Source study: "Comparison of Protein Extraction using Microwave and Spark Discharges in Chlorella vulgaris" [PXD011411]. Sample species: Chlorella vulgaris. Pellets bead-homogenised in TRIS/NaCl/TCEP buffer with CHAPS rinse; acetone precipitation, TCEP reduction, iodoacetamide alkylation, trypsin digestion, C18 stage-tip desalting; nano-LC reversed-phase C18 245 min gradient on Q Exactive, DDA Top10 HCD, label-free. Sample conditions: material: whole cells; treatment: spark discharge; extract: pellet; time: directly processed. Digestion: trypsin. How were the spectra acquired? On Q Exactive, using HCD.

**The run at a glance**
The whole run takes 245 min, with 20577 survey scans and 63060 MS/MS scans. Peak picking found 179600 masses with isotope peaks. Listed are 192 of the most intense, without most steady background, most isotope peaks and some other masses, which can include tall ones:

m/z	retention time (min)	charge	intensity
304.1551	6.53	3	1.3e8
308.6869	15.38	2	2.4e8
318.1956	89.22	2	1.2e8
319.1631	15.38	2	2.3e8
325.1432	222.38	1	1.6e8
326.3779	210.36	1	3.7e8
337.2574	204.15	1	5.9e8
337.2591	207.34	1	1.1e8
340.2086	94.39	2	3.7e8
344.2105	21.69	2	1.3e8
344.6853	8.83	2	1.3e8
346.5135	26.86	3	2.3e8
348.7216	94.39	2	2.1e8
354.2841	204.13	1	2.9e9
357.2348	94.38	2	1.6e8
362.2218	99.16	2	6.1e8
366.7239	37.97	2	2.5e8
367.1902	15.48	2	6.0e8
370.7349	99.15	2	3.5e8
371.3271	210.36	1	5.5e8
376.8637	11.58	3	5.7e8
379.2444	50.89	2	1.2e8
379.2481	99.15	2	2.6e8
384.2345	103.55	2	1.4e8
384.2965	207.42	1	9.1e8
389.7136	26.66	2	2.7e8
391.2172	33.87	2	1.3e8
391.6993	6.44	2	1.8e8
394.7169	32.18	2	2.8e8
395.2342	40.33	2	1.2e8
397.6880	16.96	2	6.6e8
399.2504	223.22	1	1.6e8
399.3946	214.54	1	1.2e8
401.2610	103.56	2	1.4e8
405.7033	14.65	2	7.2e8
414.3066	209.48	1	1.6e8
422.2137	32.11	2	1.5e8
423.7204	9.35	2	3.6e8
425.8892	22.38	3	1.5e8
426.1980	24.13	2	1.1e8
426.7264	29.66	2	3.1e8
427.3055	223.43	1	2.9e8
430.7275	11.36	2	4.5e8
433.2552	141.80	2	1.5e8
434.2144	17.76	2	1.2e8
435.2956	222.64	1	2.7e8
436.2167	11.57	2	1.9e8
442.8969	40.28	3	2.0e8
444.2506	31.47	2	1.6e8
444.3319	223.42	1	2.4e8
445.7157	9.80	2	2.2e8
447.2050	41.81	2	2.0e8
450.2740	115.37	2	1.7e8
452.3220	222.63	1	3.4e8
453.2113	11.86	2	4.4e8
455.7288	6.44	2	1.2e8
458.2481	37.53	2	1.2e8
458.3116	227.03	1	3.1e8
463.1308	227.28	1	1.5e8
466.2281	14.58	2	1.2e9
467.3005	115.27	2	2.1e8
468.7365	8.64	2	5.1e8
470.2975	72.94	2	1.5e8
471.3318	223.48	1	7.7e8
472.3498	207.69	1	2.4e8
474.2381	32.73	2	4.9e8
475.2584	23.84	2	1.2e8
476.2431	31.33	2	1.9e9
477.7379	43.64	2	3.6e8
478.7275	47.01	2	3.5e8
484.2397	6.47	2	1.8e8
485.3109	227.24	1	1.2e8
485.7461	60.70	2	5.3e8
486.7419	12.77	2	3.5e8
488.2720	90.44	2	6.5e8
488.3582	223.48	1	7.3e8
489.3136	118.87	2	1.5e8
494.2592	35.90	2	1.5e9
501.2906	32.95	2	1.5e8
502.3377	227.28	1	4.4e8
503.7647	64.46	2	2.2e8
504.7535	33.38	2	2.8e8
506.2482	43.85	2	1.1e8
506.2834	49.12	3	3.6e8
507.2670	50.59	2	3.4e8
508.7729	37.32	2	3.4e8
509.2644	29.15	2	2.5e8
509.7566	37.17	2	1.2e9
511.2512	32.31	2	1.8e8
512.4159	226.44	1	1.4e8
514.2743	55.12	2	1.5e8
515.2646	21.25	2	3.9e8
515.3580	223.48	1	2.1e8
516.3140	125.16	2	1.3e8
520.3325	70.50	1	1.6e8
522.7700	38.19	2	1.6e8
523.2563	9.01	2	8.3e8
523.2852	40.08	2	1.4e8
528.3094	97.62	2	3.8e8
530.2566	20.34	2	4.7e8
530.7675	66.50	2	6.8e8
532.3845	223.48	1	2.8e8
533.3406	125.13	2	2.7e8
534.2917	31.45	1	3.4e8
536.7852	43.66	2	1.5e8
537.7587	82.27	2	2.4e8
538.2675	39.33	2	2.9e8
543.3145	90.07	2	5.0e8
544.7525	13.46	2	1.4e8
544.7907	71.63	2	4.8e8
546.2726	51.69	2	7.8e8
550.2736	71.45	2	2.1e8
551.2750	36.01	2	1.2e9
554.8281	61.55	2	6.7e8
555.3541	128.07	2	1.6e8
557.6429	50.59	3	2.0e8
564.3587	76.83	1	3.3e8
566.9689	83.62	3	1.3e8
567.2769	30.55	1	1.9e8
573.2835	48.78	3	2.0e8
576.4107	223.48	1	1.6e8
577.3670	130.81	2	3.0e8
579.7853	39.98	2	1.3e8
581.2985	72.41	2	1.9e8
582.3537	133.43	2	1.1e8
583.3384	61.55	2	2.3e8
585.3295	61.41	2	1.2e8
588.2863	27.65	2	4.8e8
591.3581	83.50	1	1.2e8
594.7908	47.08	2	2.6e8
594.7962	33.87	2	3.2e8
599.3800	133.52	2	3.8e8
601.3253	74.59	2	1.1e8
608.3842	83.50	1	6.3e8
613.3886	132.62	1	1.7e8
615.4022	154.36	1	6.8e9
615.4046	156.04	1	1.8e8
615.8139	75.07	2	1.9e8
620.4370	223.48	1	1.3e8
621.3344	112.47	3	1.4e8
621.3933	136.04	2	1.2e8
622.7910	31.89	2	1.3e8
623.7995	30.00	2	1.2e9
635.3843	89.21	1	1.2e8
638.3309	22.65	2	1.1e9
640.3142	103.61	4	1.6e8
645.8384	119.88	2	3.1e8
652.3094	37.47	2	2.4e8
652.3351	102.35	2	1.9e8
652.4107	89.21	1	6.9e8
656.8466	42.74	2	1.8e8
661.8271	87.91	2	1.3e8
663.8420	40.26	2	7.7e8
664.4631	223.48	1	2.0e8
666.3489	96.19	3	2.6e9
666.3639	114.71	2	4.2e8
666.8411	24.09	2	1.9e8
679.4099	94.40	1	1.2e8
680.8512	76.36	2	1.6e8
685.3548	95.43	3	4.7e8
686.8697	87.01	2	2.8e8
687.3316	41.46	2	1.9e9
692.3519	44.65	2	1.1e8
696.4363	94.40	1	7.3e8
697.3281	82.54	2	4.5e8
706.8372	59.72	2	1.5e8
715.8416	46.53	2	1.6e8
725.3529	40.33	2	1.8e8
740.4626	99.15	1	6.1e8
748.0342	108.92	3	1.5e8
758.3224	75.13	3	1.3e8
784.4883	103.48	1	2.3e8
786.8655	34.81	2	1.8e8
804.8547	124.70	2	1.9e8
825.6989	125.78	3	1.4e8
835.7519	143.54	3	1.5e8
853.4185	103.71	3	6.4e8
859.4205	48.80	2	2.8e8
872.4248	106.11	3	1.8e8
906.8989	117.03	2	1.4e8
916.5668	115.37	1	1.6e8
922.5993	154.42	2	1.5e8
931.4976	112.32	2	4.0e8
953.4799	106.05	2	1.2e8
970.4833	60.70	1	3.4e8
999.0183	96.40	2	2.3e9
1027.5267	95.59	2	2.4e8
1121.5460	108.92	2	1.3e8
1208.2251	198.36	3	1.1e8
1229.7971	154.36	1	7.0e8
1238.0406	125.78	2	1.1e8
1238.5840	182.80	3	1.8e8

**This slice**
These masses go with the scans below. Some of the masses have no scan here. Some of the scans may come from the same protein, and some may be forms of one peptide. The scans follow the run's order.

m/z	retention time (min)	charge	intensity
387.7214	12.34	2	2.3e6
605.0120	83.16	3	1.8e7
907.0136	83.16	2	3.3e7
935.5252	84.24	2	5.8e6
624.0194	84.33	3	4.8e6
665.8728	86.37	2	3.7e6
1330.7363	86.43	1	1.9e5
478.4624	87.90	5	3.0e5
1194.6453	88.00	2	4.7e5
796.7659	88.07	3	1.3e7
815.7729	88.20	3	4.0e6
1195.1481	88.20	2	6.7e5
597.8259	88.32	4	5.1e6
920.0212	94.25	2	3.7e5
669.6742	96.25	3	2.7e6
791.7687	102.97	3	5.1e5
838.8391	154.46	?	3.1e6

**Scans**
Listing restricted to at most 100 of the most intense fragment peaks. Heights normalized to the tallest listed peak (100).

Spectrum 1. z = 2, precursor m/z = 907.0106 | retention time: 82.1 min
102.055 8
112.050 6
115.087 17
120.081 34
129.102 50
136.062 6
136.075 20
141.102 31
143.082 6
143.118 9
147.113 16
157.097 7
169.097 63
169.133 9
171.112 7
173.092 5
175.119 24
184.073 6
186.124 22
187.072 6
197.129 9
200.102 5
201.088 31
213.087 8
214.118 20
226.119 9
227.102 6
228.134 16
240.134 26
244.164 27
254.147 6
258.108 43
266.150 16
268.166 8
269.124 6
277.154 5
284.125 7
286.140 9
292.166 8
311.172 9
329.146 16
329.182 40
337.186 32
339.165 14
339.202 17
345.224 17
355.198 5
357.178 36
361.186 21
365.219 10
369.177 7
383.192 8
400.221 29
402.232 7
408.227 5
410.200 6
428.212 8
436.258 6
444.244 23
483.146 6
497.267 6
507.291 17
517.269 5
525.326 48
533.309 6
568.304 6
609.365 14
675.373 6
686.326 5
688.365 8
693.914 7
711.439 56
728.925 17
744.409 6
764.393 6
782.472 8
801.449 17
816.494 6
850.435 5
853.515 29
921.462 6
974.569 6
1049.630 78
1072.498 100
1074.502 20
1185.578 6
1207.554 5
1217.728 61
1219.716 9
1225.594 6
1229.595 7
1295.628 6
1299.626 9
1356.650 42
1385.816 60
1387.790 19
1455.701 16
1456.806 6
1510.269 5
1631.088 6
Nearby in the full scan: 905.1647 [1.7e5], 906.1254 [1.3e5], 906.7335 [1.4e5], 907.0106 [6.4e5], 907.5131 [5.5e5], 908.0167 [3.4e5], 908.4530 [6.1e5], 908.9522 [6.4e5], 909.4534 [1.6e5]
Candidate: AEGVAPAPAPVAAPLVSAPK
Est. probability: 99%
From: Uncharacterized protein (D9Q98_010223, A0A9D4TJV9)
What each peak is: 102.055 is E immonium, 129.102 is y1-H2O, 147.113 is y1, 173.092 is a2, 201.088 is b2, 228.134 is GVA internal, 240.134 is APA internal, 244.164 is y2, 258.108 is b3, 266.150 is PAP internal, 268.166 is VAP internal, 286.140 is EGV internal, 329.182 is a4, 337.186 is APAP internal, 339.165 is b4-H2O, 339.202 is VAPA internal, 355.198 is VSAP internal, 357.178 is b4, 365.219 is PAPV internal, 400.221 is a5, 402.232 is y4, 410.200 is b5-H2O, 428.212 is b5, 436.258 is PAPVA internal, 507.291 is PAPVAA internal, 525.326 is y11^2+, 533.309 is PAPAPV internal, 609.365 is y13^2+, 711.439 is y7, 728.925 is y16^2+, 764.393 is b9, 782.472 is y8, 853.515 is y9, 1049.630 is y11, 1217.728 is y13, 1385.816 is y15

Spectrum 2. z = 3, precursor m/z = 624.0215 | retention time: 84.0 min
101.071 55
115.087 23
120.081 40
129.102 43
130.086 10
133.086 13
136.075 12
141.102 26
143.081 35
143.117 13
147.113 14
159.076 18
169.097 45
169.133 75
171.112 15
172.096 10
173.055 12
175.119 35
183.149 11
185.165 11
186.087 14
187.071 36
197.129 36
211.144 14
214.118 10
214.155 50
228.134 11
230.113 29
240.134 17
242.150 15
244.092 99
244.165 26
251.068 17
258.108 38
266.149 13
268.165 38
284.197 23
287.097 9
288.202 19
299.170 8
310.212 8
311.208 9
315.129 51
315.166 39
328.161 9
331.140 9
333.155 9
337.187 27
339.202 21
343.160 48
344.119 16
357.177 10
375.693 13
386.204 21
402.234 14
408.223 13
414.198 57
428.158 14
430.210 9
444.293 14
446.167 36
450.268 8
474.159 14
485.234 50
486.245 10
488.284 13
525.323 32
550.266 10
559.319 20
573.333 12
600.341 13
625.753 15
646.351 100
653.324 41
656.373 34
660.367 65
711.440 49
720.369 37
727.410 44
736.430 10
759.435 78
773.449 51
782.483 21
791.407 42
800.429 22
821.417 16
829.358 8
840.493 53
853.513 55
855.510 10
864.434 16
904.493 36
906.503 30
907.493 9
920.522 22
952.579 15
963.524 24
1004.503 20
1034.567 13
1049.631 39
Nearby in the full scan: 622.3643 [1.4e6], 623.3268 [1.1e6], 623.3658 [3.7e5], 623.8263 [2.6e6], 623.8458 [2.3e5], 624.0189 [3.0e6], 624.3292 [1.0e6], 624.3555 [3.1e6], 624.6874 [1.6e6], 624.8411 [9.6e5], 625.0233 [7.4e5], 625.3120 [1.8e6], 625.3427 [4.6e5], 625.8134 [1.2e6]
Relative to scan 1, the neutral mass is about 57.04 Da heavier. Recurring here: scan 1's y1, y2, y4, y7, y8, y9, y11 and y11^2+. Moved by the same mass: scan 1's b9 to 821.417.
Candidate: [Carbamidomethyl]-AEGVAPAPAPVAAPLVSAPK
Est. probability: 70%
From: Uncharacterized protein (D9Q98_010223, A0A9D4TJV9), if the peptide is right
What each peak is: 101.071 is a1, 129.102 is y1-H2O, 130.086 is y1-NH3, 147.113 is y1, 228.134 is GVA internal, 230.113 is a2, 240.134 is APA internal, 242.150 is y5-H2O^2+, 244.165 is y2, 258.108 is b2, 266.149 is PAP internal, 268.165 is VAP internal, 310.212 is PLV internal, 315.129 is b3, 337.187 is APAP internal, 339.202 is VAPA internal, 357.177 is EGVA internal, 386.204 is a4, 402.234 is y4, 414.198 is b4, 485.234 is b5, 525.323 is y11^2+, 653.324 is b7, 711.440 is y7, 782.483 is y8, 821.417 is b9, 853.513 is y9, 952.579 is y10, 1049.631 is y11

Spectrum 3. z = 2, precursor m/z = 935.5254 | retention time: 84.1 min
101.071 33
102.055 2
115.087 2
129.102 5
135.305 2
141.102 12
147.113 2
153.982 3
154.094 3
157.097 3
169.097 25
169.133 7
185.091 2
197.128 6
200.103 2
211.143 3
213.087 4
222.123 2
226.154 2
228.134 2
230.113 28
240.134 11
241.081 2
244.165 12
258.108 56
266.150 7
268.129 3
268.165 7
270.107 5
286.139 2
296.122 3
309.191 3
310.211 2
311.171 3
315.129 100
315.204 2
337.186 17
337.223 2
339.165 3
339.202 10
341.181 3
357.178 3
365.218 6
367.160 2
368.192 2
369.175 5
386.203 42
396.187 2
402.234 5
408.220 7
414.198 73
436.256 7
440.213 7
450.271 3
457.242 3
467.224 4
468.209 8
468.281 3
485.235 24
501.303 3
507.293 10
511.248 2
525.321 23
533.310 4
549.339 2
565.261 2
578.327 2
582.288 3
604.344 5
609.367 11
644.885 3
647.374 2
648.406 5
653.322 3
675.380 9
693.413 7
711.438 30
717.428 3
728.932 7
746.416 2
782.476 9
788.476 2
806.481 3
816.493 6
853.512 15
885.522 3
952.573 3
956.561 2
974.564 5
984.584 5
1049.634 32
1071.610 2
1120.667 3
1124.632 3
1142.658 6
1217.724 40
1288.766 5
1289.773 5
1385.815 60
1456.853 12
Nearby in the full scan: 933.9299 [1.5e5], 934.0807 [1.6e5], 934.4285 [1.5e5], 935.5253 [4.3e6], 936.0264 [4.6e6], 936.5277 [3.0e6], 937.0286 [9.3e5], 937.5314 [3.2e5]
Candidate: [Carbamidomethyl]-AEGVAPAPAPVAAPLVSAPK
Est. probability: 40%
Alternatives: AE[Carbamidomethyl]GVAPAPAPVAAPLVSAPK (30%)
From: Uncharacterized protein (D9Q98_010223, A0A9D4TJV9), if the peptide is right
What each peak is, assuming the first: 101.071 is a1, 102.055 is E immonium, 129.102 is y1-H2O, 141.102 is AP-CO internal, 147.113 is y1, 157.097 is GV internal, 169.097 is AP internal, 169.133 is PV-CO internal, 197.128 is PV internal, 211.143 is PL internal, 226.154 is y2-H2O, 228.134 is GVA internal, 230.113 is a2, 240.134 is APA internal, 244.165 is y2, 258.108 is b2, 266.150 is PAP internal, 268.129 is EGV-H2O internal, 268.165 is VAP internal, 286.139 is EGV internal, 310.211 is PLV internal, 315.129 is b3, 315.204 is y3, 337.186 is APAP internal, 339.202 is VAPA internal, 357.178 is EGVA internal, 365.218 is PAPV internal, 386.203 is a4, 396.187 is b4-H2O, 402.234 is y4, 414.198 is b4, 436.256 is PAPVA internal, 457.242 is a5, 467.224 is b5-H2O, 468.281 is y10-NH3^2+, 485.235 is b5, 501.303 is y5, 507.293 is PAPVAA internal, 525.321 is y11^2+, 533.310 is PAPAPV internal, 549.339 is PVAAPL internal, 582.288 is b6, 609.367 is y13^2+, 644.885 is y14^2+, 653.322 is b7, 693.413 is y15^2+, 711.438 is y7, 728.932 is y16^2+, 782.476 is y8, 853.512 is y9, 1049.634 is y11, 1120.667 is y12, 1217.724 is y13, 1288.766 is y14, 1289.773 is y14 M+1, 1385.815 is y15, 1456.853 is y16

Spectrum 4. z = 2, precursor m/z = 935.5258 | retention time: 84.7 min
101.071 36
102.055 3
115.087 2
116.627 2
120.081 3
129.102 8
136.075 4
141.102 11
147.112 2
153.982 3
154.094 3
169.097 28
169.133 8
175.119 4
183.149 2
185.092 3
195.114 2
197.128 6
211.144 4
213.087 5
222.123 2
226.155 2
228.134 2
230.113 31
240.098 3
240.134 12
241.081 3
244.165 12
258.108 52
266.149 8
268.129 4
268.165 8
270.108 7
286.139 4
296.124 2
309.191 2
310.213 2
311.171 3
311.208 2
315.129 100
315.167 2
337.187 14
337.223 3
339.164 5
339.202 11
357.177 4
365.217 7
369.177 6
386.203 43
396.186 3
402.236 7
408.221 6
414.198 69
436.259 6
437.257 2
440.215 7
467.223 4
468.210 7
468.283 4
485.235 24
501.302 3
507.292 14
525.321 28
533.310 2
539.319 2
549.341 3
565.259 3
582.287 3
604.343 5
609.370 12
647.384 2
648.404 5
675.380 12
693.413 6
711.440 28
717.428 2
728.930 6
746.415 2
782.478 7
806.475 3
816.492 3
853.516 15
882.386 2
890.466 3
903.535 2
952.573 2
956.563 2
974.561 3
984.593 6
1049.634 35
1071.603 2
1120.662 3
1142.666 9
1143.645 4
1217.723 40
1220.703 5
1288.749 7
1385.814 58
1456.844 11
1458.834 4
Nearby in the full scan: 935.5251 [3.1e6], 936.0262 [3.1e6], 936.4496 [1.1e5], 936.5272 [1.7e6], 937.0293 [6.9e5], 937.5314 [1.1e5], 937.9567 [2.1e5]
Candidate: [Carbamidomethyl]-AEGVAPAPAPVAAPLVSAPK
Est. probability: 40%
Alternatives: AE[Carbamidomethyl]GVAPAPAPVAAPLVSAPK (25%)
From: Uncharacterized protein (D9Q98_010223, A0A9D4TJV9), if the peptide is right
What each peak is, assuming the first: 101.071 is a1, 102.055 is E immonium, 129.102 is y1-H2O, 141.102 is AP-CO internal, 147.112 is y1, 169.097 is AP internal, 169.133 is PV-CO internal, 183.149 is PL-CO internal, 197.128 is PV internal, 211.144 is PL internal, 226.155 is y2-H2O, 228.134 is GVA internal, 230.113 is a2, 240.098 is b2-H2O, 240.134 is APA internal, 244.165 is y2, 258.108 is b2, 266.149 is PAP internal, 268.129 is EGV-H2O internal, 268.165 is VAP internal, 286.139 is EGV internal, 310.213 is PLV internal, 315.129 is b3, 337.187 is APAP internal, 339.202 is VAPA internal, 357.177 is EGVA internal, 365.217 is PAPV internal, 386.203 is a4, 396.186 is b4-H2O, 402.236 is y4, 414.198 is b4, 467.223 is b5-H2O, 468.283 is y10-NH3^2+, 485.235 is b5, 501.302 is y5, 507.292 is PAPVAA internal, 525.321 is y11^2+, 533.310 is PAPAPV internal, 549.341 is PVAAPL internal, 582.287 is b6, 609.370 is y13^2+, 693.413 is y15^2+, 711.440 is y7, 728.930 is y16^2+, 782.478 is y8, 853.516 is y9, 952.573 is y10, 1049.634 is y11, 1120.662 is y12, 1217.723 is y13, 1288.749 is y14, 1385.814 is y15, 1456.844 is y16

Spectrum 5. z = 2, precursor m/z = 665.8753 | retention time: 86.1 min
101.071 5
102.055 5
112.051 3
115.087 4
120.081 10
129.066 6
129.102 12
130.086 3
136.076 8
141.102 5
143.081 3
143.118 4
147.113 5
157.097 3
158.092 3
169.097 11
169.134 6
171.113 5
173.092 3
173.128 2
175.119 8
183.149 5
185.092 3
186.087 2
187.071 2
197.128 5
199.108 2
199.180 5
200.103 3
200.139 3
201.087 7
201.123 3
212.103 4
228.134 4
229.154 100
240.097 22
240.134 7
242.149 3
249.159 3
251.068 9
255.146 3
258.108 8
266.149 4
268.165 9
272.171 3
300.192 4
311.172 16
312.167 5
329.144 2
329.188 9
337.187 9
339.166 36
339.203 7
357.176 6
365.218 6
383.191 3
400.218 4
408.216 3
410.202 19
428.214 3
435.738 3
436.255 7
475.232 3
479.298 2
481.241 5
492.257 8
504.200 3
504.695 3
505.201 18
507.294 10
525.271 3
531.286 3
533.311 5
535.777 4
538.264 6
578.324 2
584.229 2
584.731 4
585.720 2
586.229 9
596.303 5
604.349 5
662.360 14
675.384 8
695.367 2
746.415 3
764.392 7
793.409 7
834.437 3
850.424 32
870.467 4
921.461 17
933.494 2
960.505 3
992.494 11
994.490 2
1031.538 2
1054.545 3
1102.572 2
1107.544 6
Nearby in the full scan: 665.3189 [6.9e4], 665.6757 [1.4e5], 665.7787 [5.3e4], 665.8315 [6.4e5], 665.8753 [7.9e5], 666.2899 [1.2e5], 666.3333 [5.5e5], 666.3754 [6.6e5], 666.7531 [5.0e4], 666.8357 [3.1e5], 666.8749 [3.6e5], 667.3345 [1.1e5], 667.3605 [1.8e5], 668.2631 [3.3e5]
Compared with scan 1, this peptide measures about 482.27 Da lighter. Shared peaks include that scan's b2, b3, b4, b5 and b9.
Candidate: AEGVAPAPAPVAAPL
Est. probability: 99%
From: Uncharacterized protein (D9Q98_010223, A0A9D4TJV9)
What each peak is: 102.055 is E immonium, 173.092 is a2, 201.087 is b2, 228.134 is GVA internal, 229.154 is y2, 240.097 is b3-H2O, 240.134 is APA internal, 242.149 is VAA internal, 258.108 is b3, 266.149 is PAP internal, 268.165 is VAP internal, 300.192 is y3, 337.187 is APAP internal, 339.166 is b4-H2O, 339.203 is VAPA internal, 357.176 is b4, 365.218 is PAPV internal, 400.218 is a5, 410.202 is b5-H2O, 428.214 is b5, 436.255 is PAPVA internal, 507.294 is PAPVAA internal, 525.271 is b6, 533.311 is PAPAPV internal, 596.303 is b7, 764.392 is b9, 960.505 is b11

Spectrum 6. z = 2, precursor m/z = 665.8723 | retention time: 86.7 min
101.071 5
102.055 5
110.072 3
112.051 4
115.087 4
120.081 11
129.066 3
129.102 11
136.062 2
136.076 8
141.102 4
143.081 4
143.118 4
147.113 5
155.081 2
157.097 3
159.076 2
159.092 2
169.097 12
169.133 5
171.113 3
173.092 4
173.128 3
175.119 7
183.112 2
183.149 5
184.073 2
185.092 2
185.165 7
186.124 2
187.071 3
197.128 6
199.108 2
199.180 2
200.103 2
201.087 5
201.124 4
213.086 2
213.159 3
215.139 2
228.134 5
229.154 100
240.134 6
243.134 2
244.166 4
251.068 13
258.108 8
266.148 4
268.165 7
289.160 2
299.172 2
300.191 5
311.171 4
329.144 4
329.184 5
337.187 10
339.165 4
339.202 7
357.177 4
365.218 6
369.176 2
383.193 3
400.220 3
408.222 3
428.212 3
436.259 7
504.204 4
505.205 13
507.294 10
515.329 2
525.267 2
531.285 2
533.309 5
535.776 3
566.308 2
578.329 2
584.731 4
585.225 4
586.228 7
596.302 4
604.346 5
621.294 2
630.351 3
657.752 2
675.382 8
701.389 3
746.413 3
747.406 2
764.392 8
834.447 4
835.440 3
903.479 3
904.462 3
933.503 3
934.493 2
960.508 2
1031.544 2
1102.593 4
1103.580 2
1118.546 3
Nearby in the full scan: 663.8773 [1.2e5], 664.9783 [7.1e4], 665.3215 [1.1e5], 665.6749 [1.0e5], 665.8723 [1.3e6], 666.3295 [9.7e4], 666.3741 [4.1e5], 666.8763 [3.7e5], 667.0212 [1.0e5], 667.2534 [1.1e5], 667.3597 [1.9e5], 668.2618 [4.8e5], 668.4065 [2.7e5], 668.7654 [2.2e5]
The same precursor as scan 5. Shared peaks include that scan's b4, b5, b6, b7, b9, b11, y2 and y3.
Candidate: AEGVAPAPAPVAAPL
Est. probability: 99%
From: Uncharacterized protein (D9Q98_010223, A0A9D4TJV9)
What each peak is: 102.055 is E immonium, 173.092 is a2, 201.087 is b2, 228.134 is GVA internal, 229.154 is y2, 240.134 is APA internal, 258.108 is b3, 266.148 is PAP internal, 268.165 is VAP internal, 300.191 is y3, 329.184 is a4, 337.187 is APAP internal, 339.165 is b4-H2O, 339.202 is VAPA internal, 357.177 is b4, 365.218 is PAPV internal, 400.220 is a5, 428.212 is b5, 507.294 is PAPVAA internal, 525.267 is b6, 533.309 is PAPAPV internal, 596.302 is b7, 764.392 is b9, 960.508 is b11, 1031.544 is b12, 1102.593 is b13

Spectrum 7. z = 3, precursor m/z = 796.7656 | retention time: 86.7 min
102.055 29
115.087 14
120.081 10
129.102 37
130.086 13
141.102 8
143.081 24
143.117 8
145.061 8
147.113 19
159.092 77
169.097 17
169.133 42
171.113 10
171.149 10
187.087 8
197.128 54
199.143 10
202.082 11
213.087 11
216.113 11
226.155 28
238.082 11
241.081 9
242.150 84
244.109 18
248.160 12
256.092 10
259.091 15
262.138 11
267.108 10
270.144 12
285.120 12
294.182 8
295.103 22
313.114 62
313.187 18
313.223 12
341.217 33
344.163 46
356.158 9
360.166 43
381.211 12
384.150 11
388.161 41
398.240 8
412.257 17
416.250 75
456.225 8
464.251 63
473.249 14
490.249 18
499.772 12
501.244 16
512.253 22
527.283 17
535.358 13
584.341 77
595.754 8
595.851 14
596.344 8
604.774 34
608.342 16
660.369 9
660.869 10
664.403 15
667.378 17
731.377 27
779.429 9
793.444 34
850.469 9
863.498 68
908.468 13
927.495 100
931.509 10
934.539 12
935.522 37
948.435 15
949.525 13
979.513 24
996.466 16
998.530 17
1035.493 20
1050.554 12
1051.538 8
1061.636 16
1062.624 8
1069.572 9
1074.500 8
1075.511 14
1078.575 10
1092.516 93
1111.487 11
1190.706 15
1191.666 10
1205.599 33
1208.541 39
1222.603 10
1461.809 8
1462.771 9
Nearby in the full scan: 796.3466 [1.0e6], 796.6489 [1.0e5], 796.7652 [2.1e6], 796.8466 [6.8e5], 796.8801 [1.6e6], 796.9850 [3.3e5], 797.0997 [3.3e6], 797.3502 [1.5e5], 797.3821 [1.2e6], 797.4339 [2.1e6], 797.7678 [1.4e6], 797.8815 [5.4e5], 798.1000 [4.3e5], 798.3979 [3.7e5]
Candidate: AAVVADPKPVLEEAAPVM[Oxidation]PAPATK
Est. probability: 99%
From: Uncharacterized protein (D9Q98_010223, A0A9D4TJV9)
What each peak is: 102.055 is E immonium, 115.087 is a2, 129.102 is y1-H2O, 130.086 is y1-NH3, 143.081 is b2, 147.113 is y1, 242.150 is b3, 248.160 is y2, 270.144 is PAT internal, 313.223 is a4, 341.217 is b4, 344.163 is PVM[Oxidation] internal, 398.240 is y4-H2O, 412.257 is b5, 416.250 is y4, 464.251 is y9^2+, 499.772 is y10^2+, 512.253 is PVM[Oxidation]PA internal, 527.283 is b6, 535.358 is PKPVL internal, 584.341 is y6, 660.369 is b13^2+, 660.869 is b13^2+ M+1, 664.403 is PKPVLE internal, 667.378 is y7-CH4SO, 731.377 is y7, 863.498 is y9-CH4SO, 927.495 is y9, 931.509 is y18^2+, 934.539 is y10-CH4SO, 998.530 is y10, 1061.636 is b11, 1069.572 is y11, 1461.809 is b15

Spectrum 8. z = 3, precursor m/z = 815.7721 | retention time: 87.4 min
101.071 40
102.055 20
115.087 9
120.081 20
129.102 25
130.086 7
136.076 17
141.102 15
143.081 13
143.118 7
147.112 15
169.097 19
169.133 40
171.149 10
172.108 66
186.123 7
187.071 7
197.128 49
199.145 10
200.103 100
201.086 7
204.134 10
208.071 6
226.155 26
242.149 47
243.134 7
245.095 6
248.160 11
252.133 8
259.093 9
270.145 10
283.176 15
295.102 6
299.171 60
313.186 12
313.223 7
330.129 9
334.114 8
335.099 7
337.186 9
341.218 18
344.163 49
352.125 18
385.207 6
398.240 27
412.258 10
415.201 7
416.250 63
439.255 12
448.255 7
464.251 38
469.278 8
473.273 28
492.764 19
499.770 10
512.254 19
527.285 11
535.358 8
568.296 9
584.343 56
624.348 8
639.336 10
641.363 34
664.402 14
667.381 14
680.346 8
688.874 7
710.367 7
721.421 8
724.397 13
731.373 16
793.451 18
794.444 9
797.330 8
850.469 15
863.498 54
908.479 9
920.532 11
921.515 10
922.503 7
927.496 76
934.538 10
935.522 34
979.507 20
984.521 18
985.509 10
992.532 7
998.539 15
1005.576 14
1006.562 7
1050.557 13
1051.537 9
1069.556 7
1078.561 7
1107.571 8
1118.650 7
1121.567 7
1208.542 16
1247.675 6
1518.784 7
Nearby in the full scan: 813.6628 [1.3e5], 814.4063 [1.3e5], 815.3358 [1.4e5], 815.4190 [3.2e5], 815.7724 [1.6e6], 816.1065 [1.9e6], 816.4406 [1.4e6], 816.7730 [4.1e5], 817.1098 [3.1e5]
Relative to scan 7, this peptide measures about 57.02 Da heavier. Recurring here: scan 7's y4, y6, y7, y9, y9^2+, y10, y10^2+ and y11. Moved by the same mass: that scan's b2 to 200.103, b3 to 299.171, b4 to 398.240, b5 to 469.278, b11 to 1118.650.
Candidate: [Carbamidomethyl]-AAVVADPKPVLEEAAPVM[Oxidation]PAPATK
Est. probability: 55%
Alternatives: AAVVADPK[Carbamidomethyl]PVLEEAAPVM[Oxidation]PAPATK (10%)
From: Uncharacterized protein (D9Q98_010223, A0A9D4TJV9), if the peptide is right
What each peak is, assuming the first: 101.071 is a1, 102.055 is E immonium, 129.102 is y1-H2O, 130.086 is y1-NH3, 147.112 is y1, 172.108 is a2, 200.103 is b2, 248.160 is y2, 252.133 is PAT-H2O internal, 270.145 is PAT internal, 299.171 is b3, 330.129 is EEA internal, 337.186 is PAPA internal, 341.218 is AVVA internal, 344.163 is PVM[Oxidation] internal, 385.207 is VVAD internal, 398.240 is b4, 415.201 is APVM[Oxidation] internal, 416.250 is y4, 439.255 is PVLE internal, 464.251 is y9^2+, 469.278 is b5, 499.770 is y10^2+, 512.254 is PVM[Oxidation]PA internal, 535.358 is PKPVL internal, 568.296 is PVLEE internal, 584.343 is y6, 624.348 is b12^2+, 639.336 is PVLEEA internal, 664.402 is PKPVLE internal, 667.381 is y7-CH4SO, 688.874 is b13^2+, 724.397 is b14^2+, 731.373 is y7, 794.444 is precursor-CH4SO^3+, 863.498 is y9-CH4SO, 922.503 is y18-H2O^2+, 927.496 is y9, 934.538 is y10-CH4SO, 998.539 is y10, 1005.576 is b10, 1069.556 is y11, 1118.650 is b11

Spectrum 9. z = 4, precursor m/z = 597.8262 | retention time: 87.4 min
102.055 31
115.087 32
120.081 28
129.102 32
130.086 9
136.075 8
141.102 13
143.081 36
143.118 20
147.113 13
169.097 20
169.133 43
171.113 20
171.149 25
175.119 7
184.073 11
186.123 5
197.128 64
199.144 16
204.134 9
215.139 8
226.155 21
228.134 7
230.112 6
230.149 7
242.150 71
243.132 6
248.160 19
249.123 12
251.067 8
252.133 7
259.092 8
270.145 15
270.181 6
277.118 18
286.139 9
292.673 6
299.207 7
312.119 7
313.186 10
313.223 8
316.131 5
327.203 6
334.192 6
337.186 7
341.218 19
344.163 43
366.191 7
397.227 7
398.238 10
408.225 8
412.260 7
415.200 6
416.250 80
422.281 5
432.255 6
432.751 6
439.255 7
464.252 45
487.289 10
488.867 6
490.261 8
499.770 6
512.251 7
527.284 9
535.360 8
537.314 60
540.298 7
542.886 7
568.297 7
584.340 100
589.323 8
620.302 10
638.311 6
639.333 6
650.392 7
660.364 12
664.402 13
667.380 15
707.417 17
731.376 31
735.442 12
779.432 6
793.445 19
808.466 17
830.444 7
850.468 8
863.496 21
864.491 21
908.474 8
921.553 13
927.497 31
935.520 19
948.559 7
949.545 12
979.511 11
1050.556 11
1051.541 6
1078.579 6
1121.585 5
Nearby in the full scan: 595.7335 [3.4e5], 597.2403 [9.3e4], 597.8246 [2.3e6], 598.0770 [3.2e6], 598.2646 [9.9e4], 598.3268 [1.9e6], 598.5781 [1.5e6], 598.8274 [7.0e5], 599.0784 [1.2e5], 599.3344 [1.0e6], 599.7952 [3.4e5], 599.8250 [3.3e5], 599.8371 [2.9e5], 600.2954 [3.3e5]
The same neutral mass as scan 7, at another charge. Recurring here: that scan's y1, y2, y4, y6, y7, y9, y9^2+ and y10^2+.
Candidate: AAVVADPKPVLEEAAPVM[Oxidation]PAPATK
Est. probability: 99%
From: Uncharacterized protein (D9Q98_010223, A0A9D4TJV9)
What each peak is: 102.055 is E immonium, 115.087 is a2, 129.102 is y1-H2O, 130.086 is y1-NH3, 143.081 is b2, 147.113 is y1, 230.149 is y2-H2O, 242.150 is b3, 248.160 is y2, 252.133 is PAT-H2O internal, 270.145 is PAT internal, 270.181 is AVV internal, 286.139 is VAD internal, 292.673 is y6^2+, 313.223 is a4, 316.131 is M[Oxidation]PA internal, 334.192 is y7-CH4SO^2+, 337.186 is PAPA internal, 341.218 is b4, 344.163 is PVM[Oxidation] internal, 366.191 is y7^2+, 398.238 is y4-H2O, 412.260 is b5, 415.200 is APVM[Oxidation] internal, 416.250 is y4, 432.255 is y9-CH4SO^2+, 439.255 is PVLE internal, 464.252 is y9^2+, 487.289 is y5, 499.770 is y10^2+, 512.251 is PVM[Oxidation]PA internal, 527.284 is b6, 535.360 is PKPVL internal, 568.297 is PVLEE internal, 584.340 is y6, 639.333 is PVLEEA internal, 660.364 is b13^2+, 664.402 is PKPVLE internal, 667.380 is y7-CH4SO, 731.376 is y7, 830.444 is y8, 863.496 is y9-CH4SO, 927.497 is y9, 948.559 is b10, 1121.585 is b23^2+

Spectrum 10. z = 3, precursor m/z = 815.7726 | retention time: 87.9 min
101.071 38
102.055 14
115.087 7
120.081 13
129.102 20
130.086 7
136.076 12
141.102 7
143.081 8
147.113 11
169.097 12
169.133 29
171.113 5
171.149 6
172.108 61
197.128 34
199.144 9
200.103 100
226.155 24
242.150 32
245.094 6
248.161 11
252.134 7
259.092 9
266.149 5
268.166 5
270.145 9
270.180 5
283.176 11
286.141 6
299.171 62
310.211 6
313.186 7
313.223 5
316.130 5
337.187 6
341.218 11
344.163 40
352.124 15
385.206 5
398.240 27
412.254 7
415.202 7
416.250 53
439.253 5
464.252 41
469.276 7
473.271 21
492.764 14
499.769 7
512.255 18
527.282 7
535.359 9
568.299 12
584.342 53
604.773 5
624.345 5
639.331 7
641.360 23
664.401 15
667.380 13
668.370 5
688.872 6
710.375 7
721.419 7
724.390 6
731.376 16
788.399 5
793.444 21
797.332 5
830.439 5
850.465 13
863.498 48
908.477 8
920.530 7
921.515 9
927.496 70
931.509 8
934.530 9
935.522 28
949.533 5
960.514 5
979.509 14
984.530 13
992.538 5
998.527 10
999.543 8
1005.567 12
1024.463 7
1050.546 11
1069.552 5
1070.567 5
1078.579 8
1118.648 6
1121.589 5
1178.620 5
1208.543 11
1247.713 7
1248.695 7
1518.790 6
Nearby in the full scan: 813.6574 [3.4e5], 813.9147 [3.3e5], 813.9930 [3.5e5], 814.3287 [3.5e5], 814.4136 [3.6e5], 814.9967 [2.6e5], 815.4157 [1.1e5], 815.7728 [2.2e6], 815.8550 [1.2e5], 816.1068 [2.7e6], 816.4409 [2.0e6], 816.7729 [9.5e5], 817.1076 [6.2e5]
Compared with scan 9, this peptide measures about 57.02 Da heavier. Recurring here: that scan's y2, y4, y6, y7, y8, y9, y9^2+ and y10^2+. Shifted by that mass: that scan's b2 to 200.103, b3 to 299.171, b4 to 398.240, b5 to 469.276, b10 to 1005.567.
Candidate: [Carbamidomethyl]-AAVVADPKPVLEEAAPVM[Oxidation]PAPATK
Est. probability: 75%
From: Uncharacterized protein (D9Q98_010223, A0A9D4TJV9), if the peptide is right
What each peak is: 101.071 is a1, 102.055 is E immonium, 115.087 is AA-CO internal, 129.102 is y1-H2O, 130.086 is y1-NH3, 141.102 is AP-CO internal, 143.081 is AA internal, 147.113 is y1, 169.097 is AP internal, 169.133 is PV-CO internal, 171.113 is AV internal, 171.149 is VV-CO internal, 172.108 is a2, 197.128 is PV internal, 199.144 is VV internal, 200.103 is b2, 226.155 is PK internal, 245.094 is M[Oxidation]P internal, 248.161 is y2, 252.134 is PAT-H2O internal, 259.092 is EE internal, 266.149 is PAP internal, 268.166 is APV internal, 270.145 is PAT internal, 270.180 is AVV internal, 286.141 is VAD internal, 299.171 is b3, 310.211 is PVL internal, 316.130 is M[Oxidation]PA internal, 337.187 is PAPA internal, 341.218 is AVVA internal, 344.163 is PVM[Oxidation] internal, 385.206 is VVAD internal, 398.240 is b4, 415.202 is APVM[Oxidation] internal, 416.250 is y4, 439.253 is PVLE internal, 464.252 is y9^2+, 469.276 is b5, 499.769 is y10^2+, 512.255 is PVM[Oxidation]PA internal, 535.359 is PKPVL internal, 568.299 is PVLEE internal, 584.342 is y6, 624.345 is b12^2+, 639.331 is PVLEEA internal, 664.401 is PKPVLE internal, 667.380 is y7-CH4SO, 688.872 is b13^2+, 724.390 is b14^2+, 731.376 is y7, 830.439 is y8, 863.498 is y9-CH4SO, 927.496 is y9, 931.509 is y18^2+, 934.530 is y10-CH4SO, 998.527 is y10, 1005.567 is b10, 1069.552 is y11, 1118.648 is b11, 1247.713 is b12, 1518.790 is b15

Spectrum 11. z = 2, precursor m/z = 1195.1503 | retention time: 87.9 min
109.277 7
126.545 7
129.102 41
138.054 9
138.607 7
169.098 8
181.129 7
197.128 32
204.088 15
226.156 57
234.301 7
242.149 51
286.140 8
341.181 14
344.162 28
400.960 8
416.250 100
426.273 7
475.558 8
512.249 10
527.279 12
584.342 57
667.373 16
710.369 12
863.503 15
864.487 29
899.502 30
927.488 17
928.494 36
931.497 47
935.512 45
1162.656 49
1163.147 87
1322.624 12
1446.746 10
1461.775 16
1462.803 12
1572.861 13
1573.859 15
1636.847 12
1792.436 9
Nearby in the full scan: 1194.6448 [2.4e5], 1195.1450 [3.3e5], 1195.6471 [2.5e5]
Candidate: AAVVADPKPVLEEAAPVM[Oxidation]PAPATK at M+1
Est. probability: 85%
From: Uncharacterized protein (D9Q98_010223, A0A9D4TJV9)
What each peak is: 129.102 is y1-H2O, 242.149 is b3, 286.140 is VAD internal, 341.181 is DPK internal, 344.162 is PVM[Oxidation] internal, 416.250 is y4, 512.249 is PVM[Oxidation]PA internal, 527.279 is b6, 584.342 is y6, 667.373 is y7-CH4SO, 899.502 is y18-CH4SO^2+, 927.488 is y9, 928.494 is y9 M+1, 931.497 is y18^2+, 1461.775 is b15, 1572.861 is y16-CH4SO, 1573.859 is y16-CH4SO M+1, 1636.847 is y16

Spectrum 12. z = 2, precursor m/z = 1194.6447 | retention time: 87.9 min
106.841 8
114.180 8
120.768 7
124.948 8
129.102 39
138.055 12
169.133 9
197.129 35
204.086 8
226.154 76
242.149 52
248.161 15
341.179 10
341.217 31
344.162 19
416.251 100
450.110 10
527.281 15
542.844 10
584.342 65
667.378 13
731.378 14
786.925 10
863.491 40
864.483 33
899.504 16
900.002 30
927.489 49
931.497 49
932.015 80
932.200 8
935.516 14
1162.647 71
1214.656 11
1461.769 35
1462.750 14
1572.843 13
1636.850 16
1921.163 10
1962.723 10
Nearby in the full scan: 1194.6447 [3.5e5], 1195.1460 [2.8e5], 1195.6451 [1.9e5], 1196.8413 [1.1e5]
Same neutral mass as scan 7, in a different charge state. The peaks in common include scan 7's b4, b6, y2, y4, y6, y7, y9 and y18^2+.
Candidate: AAVVADPKPVLEEAAPVM[Oxidation]PAPATK
Est. probability: 90%
From: Uncharacterized protein (D9Q98_010223, A0A9D4TJV9)
What each peak is: 129.102 is y1-H2O, 169.133 is PV-CO internal, 197.129 is PV internal, 226.154 is PK internal, 242.149 is b3, 248.161 is y2, 341.179 is DPK internal, 341.217 is b4, 344.162 is PVM[Oxidation] internal, 416.251 is y4, 527.281 is b6, 584.342 is y6, 667.378 is y7-CH4SO, 731.378 is y7, 863.491 is y9-CH4SO, 899.504 is y18-CH4SO^2+, 900.002 is y18-CH4SO^2+ M+1, 927.489 is y9, 931.497 is y18^2+, 1162.647 is precursor-CH4SO^2+, 1461.769 is b15, 1636.850 is y16

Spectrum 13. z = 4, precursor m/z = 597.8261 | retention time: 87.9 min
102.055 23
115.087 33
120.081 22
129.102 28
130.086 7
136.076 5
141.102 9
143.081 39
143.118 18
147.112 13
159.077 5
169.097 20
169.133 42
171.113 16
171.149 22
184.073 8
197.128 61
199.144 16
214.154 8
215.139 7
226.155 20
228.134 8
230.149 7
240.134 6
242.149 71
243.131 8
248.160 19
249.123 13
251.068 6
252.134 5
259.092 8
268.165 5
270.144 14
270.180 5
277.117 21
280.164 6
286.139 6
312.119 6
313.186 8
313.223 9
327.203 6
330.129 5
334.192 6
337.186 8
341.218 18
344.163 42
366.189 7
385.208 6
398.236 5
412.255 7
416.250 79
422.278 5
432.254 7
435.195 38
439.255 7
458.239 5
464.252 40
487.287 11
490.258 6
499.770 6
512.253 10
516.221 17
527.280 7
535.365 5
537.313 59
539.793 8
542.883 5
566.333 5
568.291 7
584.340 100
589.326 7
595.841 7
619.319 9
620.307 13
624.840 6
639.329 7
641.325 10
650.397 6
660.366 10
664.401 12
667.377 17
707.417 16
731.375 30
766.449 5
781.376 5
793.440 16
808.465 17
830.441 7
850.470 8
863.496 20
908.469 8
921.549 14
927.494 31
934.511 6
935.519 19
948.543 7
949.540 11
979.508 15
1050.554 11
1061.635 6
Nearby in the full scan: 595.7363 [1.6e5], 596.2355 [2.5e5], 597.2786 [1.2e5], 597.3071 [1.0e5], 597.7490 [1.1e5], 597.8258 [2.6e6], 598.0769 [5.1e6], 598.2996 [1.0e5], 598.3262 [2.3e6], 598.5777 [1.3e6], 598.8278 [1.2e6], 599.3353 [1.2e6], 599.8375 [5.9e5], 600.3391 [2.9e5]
Same neutral mass as scan 7, in a different charge state. The peaks in common include scan 7's y1, y2, y4, y6, y7, y9, y9^2+ and y10^2+.
Candidate: AAVVADPKPVLEEAAPVM[Oxidation]PAPATK
Est. probability: 99%
From: Uncharacterized protein (D9Q98_010223, A0A9D4TJV9)
What each peak is: 102.055 is E immonium, 115.087 is a2, 129.102 is y1-H2O, 130.086 is y1-NH3, 143.081 is b2, 147.112 is y1, 214.154 is a3, 230.149 is y2-H2O, 240.134 is AAP internal, 242.149 is b3, 248.160 is y2, 252.134 is PAT-H2O internal, 268.165 is APV internal, 270.144 is PAT internal, 270.180 is AVV internal, 286.139 is VAD internal, 312.119 is EEA-H2O internal, 313.223 is a4, 330.129 is EEA internal, 334.192 is y7-CH4SO^2+, 337.186 is PAPA internal, 341.218 is b4, 344.163 is PVM[Oxidation] internal, 366.189 is y7^2+, 385.208 is VVAD internal, 398.236 is y4-H2O, 412.255 is b5, 416.250 is y4, 422.278 is PKPV internal, 432.254 is y9-CH4SO^2+, 439.255 is PVLE internal, 464.252 is y9^2+, 487.287 is y5, 499.770 is y10^2+, 512.253 is PVM[Oxidation]PA internal, 527.280 is b6, 566.333 is y6-H2O, 584.340 is y6, 595.841 is b12^2+, 660.366 is b13^2+, 664.401 is PKPVLE internal, 667.377 is y7-CH4SO, 731.375 is y7, 766.449 is y8-CH4SO, 830.441 is y8, 863.496 is y9-CH4SO, 927.494 is y9, 948.543 is b10, 1061.635 is b11

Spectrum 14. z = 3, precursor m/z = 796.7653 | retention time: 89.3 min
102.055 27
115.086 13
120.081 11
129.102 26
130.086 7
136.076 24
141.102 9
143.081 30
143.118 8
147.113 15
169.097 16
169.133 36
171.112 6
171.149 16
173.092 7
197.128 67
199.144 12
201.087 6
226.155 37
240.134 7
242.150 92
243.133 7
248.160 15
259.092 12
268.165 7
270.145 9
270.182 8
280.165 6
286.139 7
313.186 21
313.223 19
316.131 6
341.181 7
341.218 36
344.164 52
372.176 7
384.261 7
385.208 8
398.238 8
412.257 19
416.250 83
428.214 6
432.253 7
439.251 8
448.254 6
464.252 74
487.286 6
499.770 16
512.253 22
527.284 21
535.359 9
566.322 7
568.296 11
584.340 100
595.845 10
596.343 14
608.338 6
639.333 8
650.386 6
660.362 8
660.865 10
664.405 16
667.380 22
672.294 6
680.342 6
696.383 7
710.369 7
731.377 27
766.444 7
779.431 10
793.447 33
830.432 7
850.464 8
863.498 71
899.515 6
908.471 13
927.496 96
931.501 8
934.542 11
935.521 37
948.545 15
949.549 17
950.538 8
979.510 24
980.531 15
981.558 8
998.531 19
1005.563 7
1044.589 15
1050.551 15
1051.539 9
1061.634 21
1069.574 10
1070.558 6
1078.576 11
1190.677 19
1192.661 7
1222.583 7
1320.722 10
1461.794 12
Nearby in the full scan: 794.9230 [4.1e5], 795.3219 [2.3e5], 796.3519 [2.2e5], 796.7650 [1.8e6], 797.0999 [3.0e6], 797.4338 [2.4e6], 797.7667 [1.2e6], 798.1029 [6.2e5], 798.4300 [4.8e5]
The same neutral mass as scan 12, at another charge. Recurring here: scan 12's b6, b15, y2, y4, y6, y7, y9 and y18^2+.
Candidate: AAVVADPKPVLEEAAPVM[Oxidation]PAPATK
Est. probability: 99%
From: Uncharacterized protein (D9Q98_010223, A0A9D4TJV9)
What each peak is: 102.055 is E immonium, 115.086 is a2, 129.102 is y1-H2O, 130.086 is y1-NH3, 141.102 is AP-CO internal, 143.081 is b2, 143.118 is AV-CO internal, 147.113 is y1, 169.097 is AP internal, 169.133 is PV-CO internal, 171.112 is AV internal, 171.149 is VV-CO internal, 173.092 is AT internal, 197.128 is PV internal, 199.144 is VV internal, 201.087 is EA internal, 226.155 is PK internal, 240.134 is AAP internal, 242.150 is b3, 243.133 is LE internal, 248.160 is y2, 259.092 is EE internal, 268.165 is APV internal, 270.145 is PAT internal, 270.182 is AVV internal, 286.139 is VAD internal, 313.223 is a4, 316.131 is M[Oxidation]PA internal, 341.181 is DPK internal, 341.218 is b4, 344.164 is PVM[Oxidation] internal, 372.176 is LEE internal, 384.261 is a5, 385.208 is VVAD internal, 398.238 is y4-H2O, 412.257 is b5, 416.250 is y4, 432.253 is y9-CH4SO^2+, 439.251 is PVLE internal, 464.252 is y9^2+, 487.286 is y5, 499.770 is y10^2+, 512.253 is PVM[Oxidation]PA internal, 527.284 is b6, 535.359 is PKPVL internal, 568.296 is PVLEE internal, 584.340 is y6, 595.845 is b12^2+, 596.343 is b12^2+ M+1, 639.333 is PVLEEA internal, 660.362 is b13^2+, 660.865 is b13^2+ M+1, 664.405 is PKPVLE internal, 667.380 is y7-CH4SO, 731.377 is y7, 766.444 is y8-CH4SO, 863.498 is y9-CH4SO, 927.496 is y9, 931.501 is y18^2+, 948.545 is b10, 949.549 is b10 M+1, 980.531 is y10-H2O, 998.531 is y10, 1061.634 is b11, 1069.574 is y11, 1190.677 is b12, 1461.794 is b15

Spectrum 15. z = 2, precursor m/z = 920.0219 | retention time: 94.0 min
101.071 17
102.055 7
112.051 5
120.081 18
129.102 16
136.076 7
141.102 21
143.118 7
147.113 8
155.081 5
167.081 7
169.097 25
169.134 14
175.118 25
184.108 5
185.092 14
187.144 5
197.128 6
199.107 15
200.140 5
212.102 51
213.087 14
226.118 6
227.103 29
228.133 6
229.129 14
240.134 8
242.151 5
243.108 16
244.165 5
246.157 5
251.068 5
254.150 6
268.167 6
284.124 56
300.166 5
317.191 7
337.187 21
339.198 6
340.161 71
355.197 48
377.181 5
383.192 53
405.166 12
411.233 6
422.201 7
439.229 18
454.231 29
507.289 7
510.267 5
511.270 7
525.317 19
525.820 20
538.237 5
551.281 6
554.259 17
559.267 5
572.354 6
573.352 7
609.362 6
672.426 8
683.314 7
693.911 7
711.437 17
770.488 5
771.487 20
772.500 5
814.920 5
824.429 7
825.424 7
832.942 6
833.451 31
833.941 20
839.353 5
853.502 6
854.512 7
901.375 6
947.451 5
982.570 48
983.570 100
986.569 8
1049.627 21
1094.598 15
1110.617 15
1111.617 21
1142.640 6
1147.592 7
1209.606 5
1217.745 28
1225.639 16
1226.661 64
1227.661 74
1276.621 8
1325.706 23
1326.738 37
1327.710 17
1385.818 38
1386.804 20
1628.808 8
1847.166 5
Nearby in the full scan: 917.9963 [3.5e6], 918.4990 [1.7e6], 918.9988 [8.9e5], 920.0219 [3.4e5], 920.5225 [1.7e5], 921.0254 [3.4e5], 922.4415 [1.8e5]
Relative to scan 1, the neutral mass is about 26.02 Da heavier. The peaks in common include that scan's y2, y7, y9, y11, y11^2+, y13, y13^2+ and y15. Shifted by that mass: that scan's b2 to 227.103, b3 to 284.124, b4 to 383.192, b5 to 454.231.
Candidate: [Delta:H(2)C(2)]-AEGVAPAPAPVAAPLVSAPK
Est. probability: 90%
From: Uncharacterized protein (D9Q98_010223, A0A9D4TJV9)
What each peak is: 102.055 is E immonium, 129.102 is y1-H2O, 147.113 is y1, 199.107 is a2, 227.103 is b2, 228.133 is GVA internal, 240.134 is APA internal, 242.151 is VAA internal, 244.165 is y2, 268.167 is VAP internal, 284.124 is b3, 337.187 is APAP internal, 355.197 is a4, 383.192 is b4, 454.231 is b5, 507.289 is PAPVAA internal, 525.317 is y11^2+, 525.820 is y11^2+ M+1, 551.281 is b6, 609.362 is y13^2+, 711.437 is y7, 853.502 is y9, 1049.627 is y11, 1217.745 is y13, 1225.639 is b14, 1385.818 is y15

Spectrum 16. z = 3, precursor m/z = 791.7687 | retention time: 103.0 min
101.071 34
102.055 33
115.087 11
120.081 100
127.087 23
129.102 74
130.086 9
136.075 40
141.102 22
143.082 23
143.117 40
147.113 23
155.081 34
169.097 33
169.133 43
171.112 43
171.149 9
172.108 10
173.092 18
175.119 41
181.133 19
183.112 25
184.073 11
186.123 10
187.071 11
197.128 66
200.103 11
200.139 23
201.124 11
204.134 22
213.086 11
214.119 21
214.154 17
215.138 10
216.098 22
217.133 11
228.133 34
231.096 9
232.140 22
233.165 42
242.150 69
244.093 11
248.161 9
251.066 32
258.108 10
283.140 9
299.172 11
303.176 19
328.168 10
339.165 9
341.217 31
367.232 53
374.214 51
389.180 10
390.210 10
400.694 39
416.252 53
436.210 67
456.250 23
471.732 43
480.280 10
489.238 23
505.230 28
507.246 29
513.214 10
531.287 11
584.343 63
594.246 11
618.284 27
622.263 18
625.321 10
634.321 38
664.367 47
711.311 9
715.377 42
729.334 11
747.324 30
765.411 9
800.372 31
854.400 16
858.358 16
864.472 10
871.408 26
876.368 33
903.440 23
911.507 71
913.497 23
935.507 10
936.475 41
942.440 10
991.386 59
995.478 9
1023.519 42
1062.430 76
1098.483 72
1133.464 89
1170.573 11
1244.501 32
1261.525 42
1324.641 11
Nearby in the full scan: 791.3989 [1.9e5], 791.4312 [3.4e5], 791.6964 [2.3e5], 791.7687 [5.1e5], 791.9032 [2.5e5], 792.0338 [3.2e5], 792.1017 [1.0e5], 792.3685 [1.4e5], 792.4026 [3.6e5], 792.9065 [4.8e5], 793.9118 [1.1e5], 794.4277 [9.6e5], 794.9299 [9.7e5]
Candidate: AAVVADPKPVLEEAAPVMPAPATK at M+1
Est. probability: 90%
From: Uncharacterized protein (D9Q98_010223, A0A9D4TJV9)
What each peak is: 102.055 is E immonium, 115.087 is a2, 129.102 is y1-H2O, 130.086 is y1-NH3, 143.082 is b2, 147.113 is y1, 214.154 is a3, 242.150 is b3, 248.161 is y2, 341.217 is b4, 416.252 is y4, 456.250 is y9^2+, 584.343 is y6, 715.377 is y7, 911.507 is y9

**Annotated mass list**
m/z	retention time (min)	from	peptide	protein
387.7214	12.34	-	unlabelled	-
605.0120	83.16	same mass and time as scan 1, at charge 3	AEGVAPAPAPVAAPLVSAPK	Uncharacterized protein (A0A9D4TJV9)
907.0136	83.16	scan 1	AEGVAPAPAPVAAPLVSAPK	Uncharacterized protein (A0A9D4TJV9)
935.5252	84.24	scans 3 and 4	[Carbamidomethyl]-AEGVAPAPAPVAAPLVSAPK (only a guess)	Uncharacterized protein (A0A9D4TJV9), if the peptide is right
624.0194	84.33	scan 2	[Carbamidomethyl]-AEGVAPAPAPVAAPLVSAPK (uncertain)	Uncharacterized protein (A0A9D4TJV9), if the peptide is right
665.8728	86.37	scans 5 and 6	AEGVAPAPAPVAAPL	Uncharacterized protein (A0A9D4TJV9)
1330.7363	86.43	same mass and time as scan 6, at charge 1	AEGVAPAPAPVAAPL	Uncharacterized protein (A0A9D4TJV9)
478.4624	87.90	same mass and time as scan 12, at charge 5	AAVVADPKPVLEEAAPVM[Oxidation]PAPATK	Uncharacterized protein (A0A9D4TJV9)
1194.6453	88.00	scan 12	AAVVADPKPVLEEAAPVM[Oxidation]PAPATK	Uncharacterized protein (A0A9D4TJV9)
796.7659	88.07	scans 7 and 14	AAVVADPKPVLEEAAPVM[Oxidation]PAPATK	Uncharacterized protein (A0A9D4TJV9)
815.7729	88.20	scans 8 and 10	[Carbamidomethyl]-AAVVADPKPVLEEAAPVM[Oxidation]PAPATK (uncertain)	Uncharacterized protein (A0A9D4TJV9), if the peptide is right
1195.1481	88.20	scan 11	AAVVADPKPVLEEAAPVM[Oxidation]PAPATK at M+1	Uncharacterized protein (A0A9D4TJV9)
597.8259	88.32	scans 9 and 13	AAVVADPKPVLEEAAPVM[Oxidation]PAPATK	Uncharacterized protein (A0A9D4TJV9)
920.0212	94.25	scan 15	[Delta:H(2)C(2)]-AEGVAPAPAPVAAPLVSAPK	Uncharacterized protein (A0A9D4TJV9)
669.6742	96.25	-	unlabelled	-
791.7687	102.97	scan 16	AAVVADPKPVLEEAAPVMPAPATK at M+1	Uncharacterized protein (A0A9D4TJV9)
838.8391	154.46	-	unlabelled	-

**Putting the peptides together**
- Scans 1, 5, 6, 7, 9, 11, 12, 13, 14, 15 and 16: 3 peptides of Uncharacterized protein (D9Q98_010223, A0A9D4TJV9). These scans cover residues 207-250 of its 366 residues. Scans 2, 3, 4, 8 and 10 may belong here too.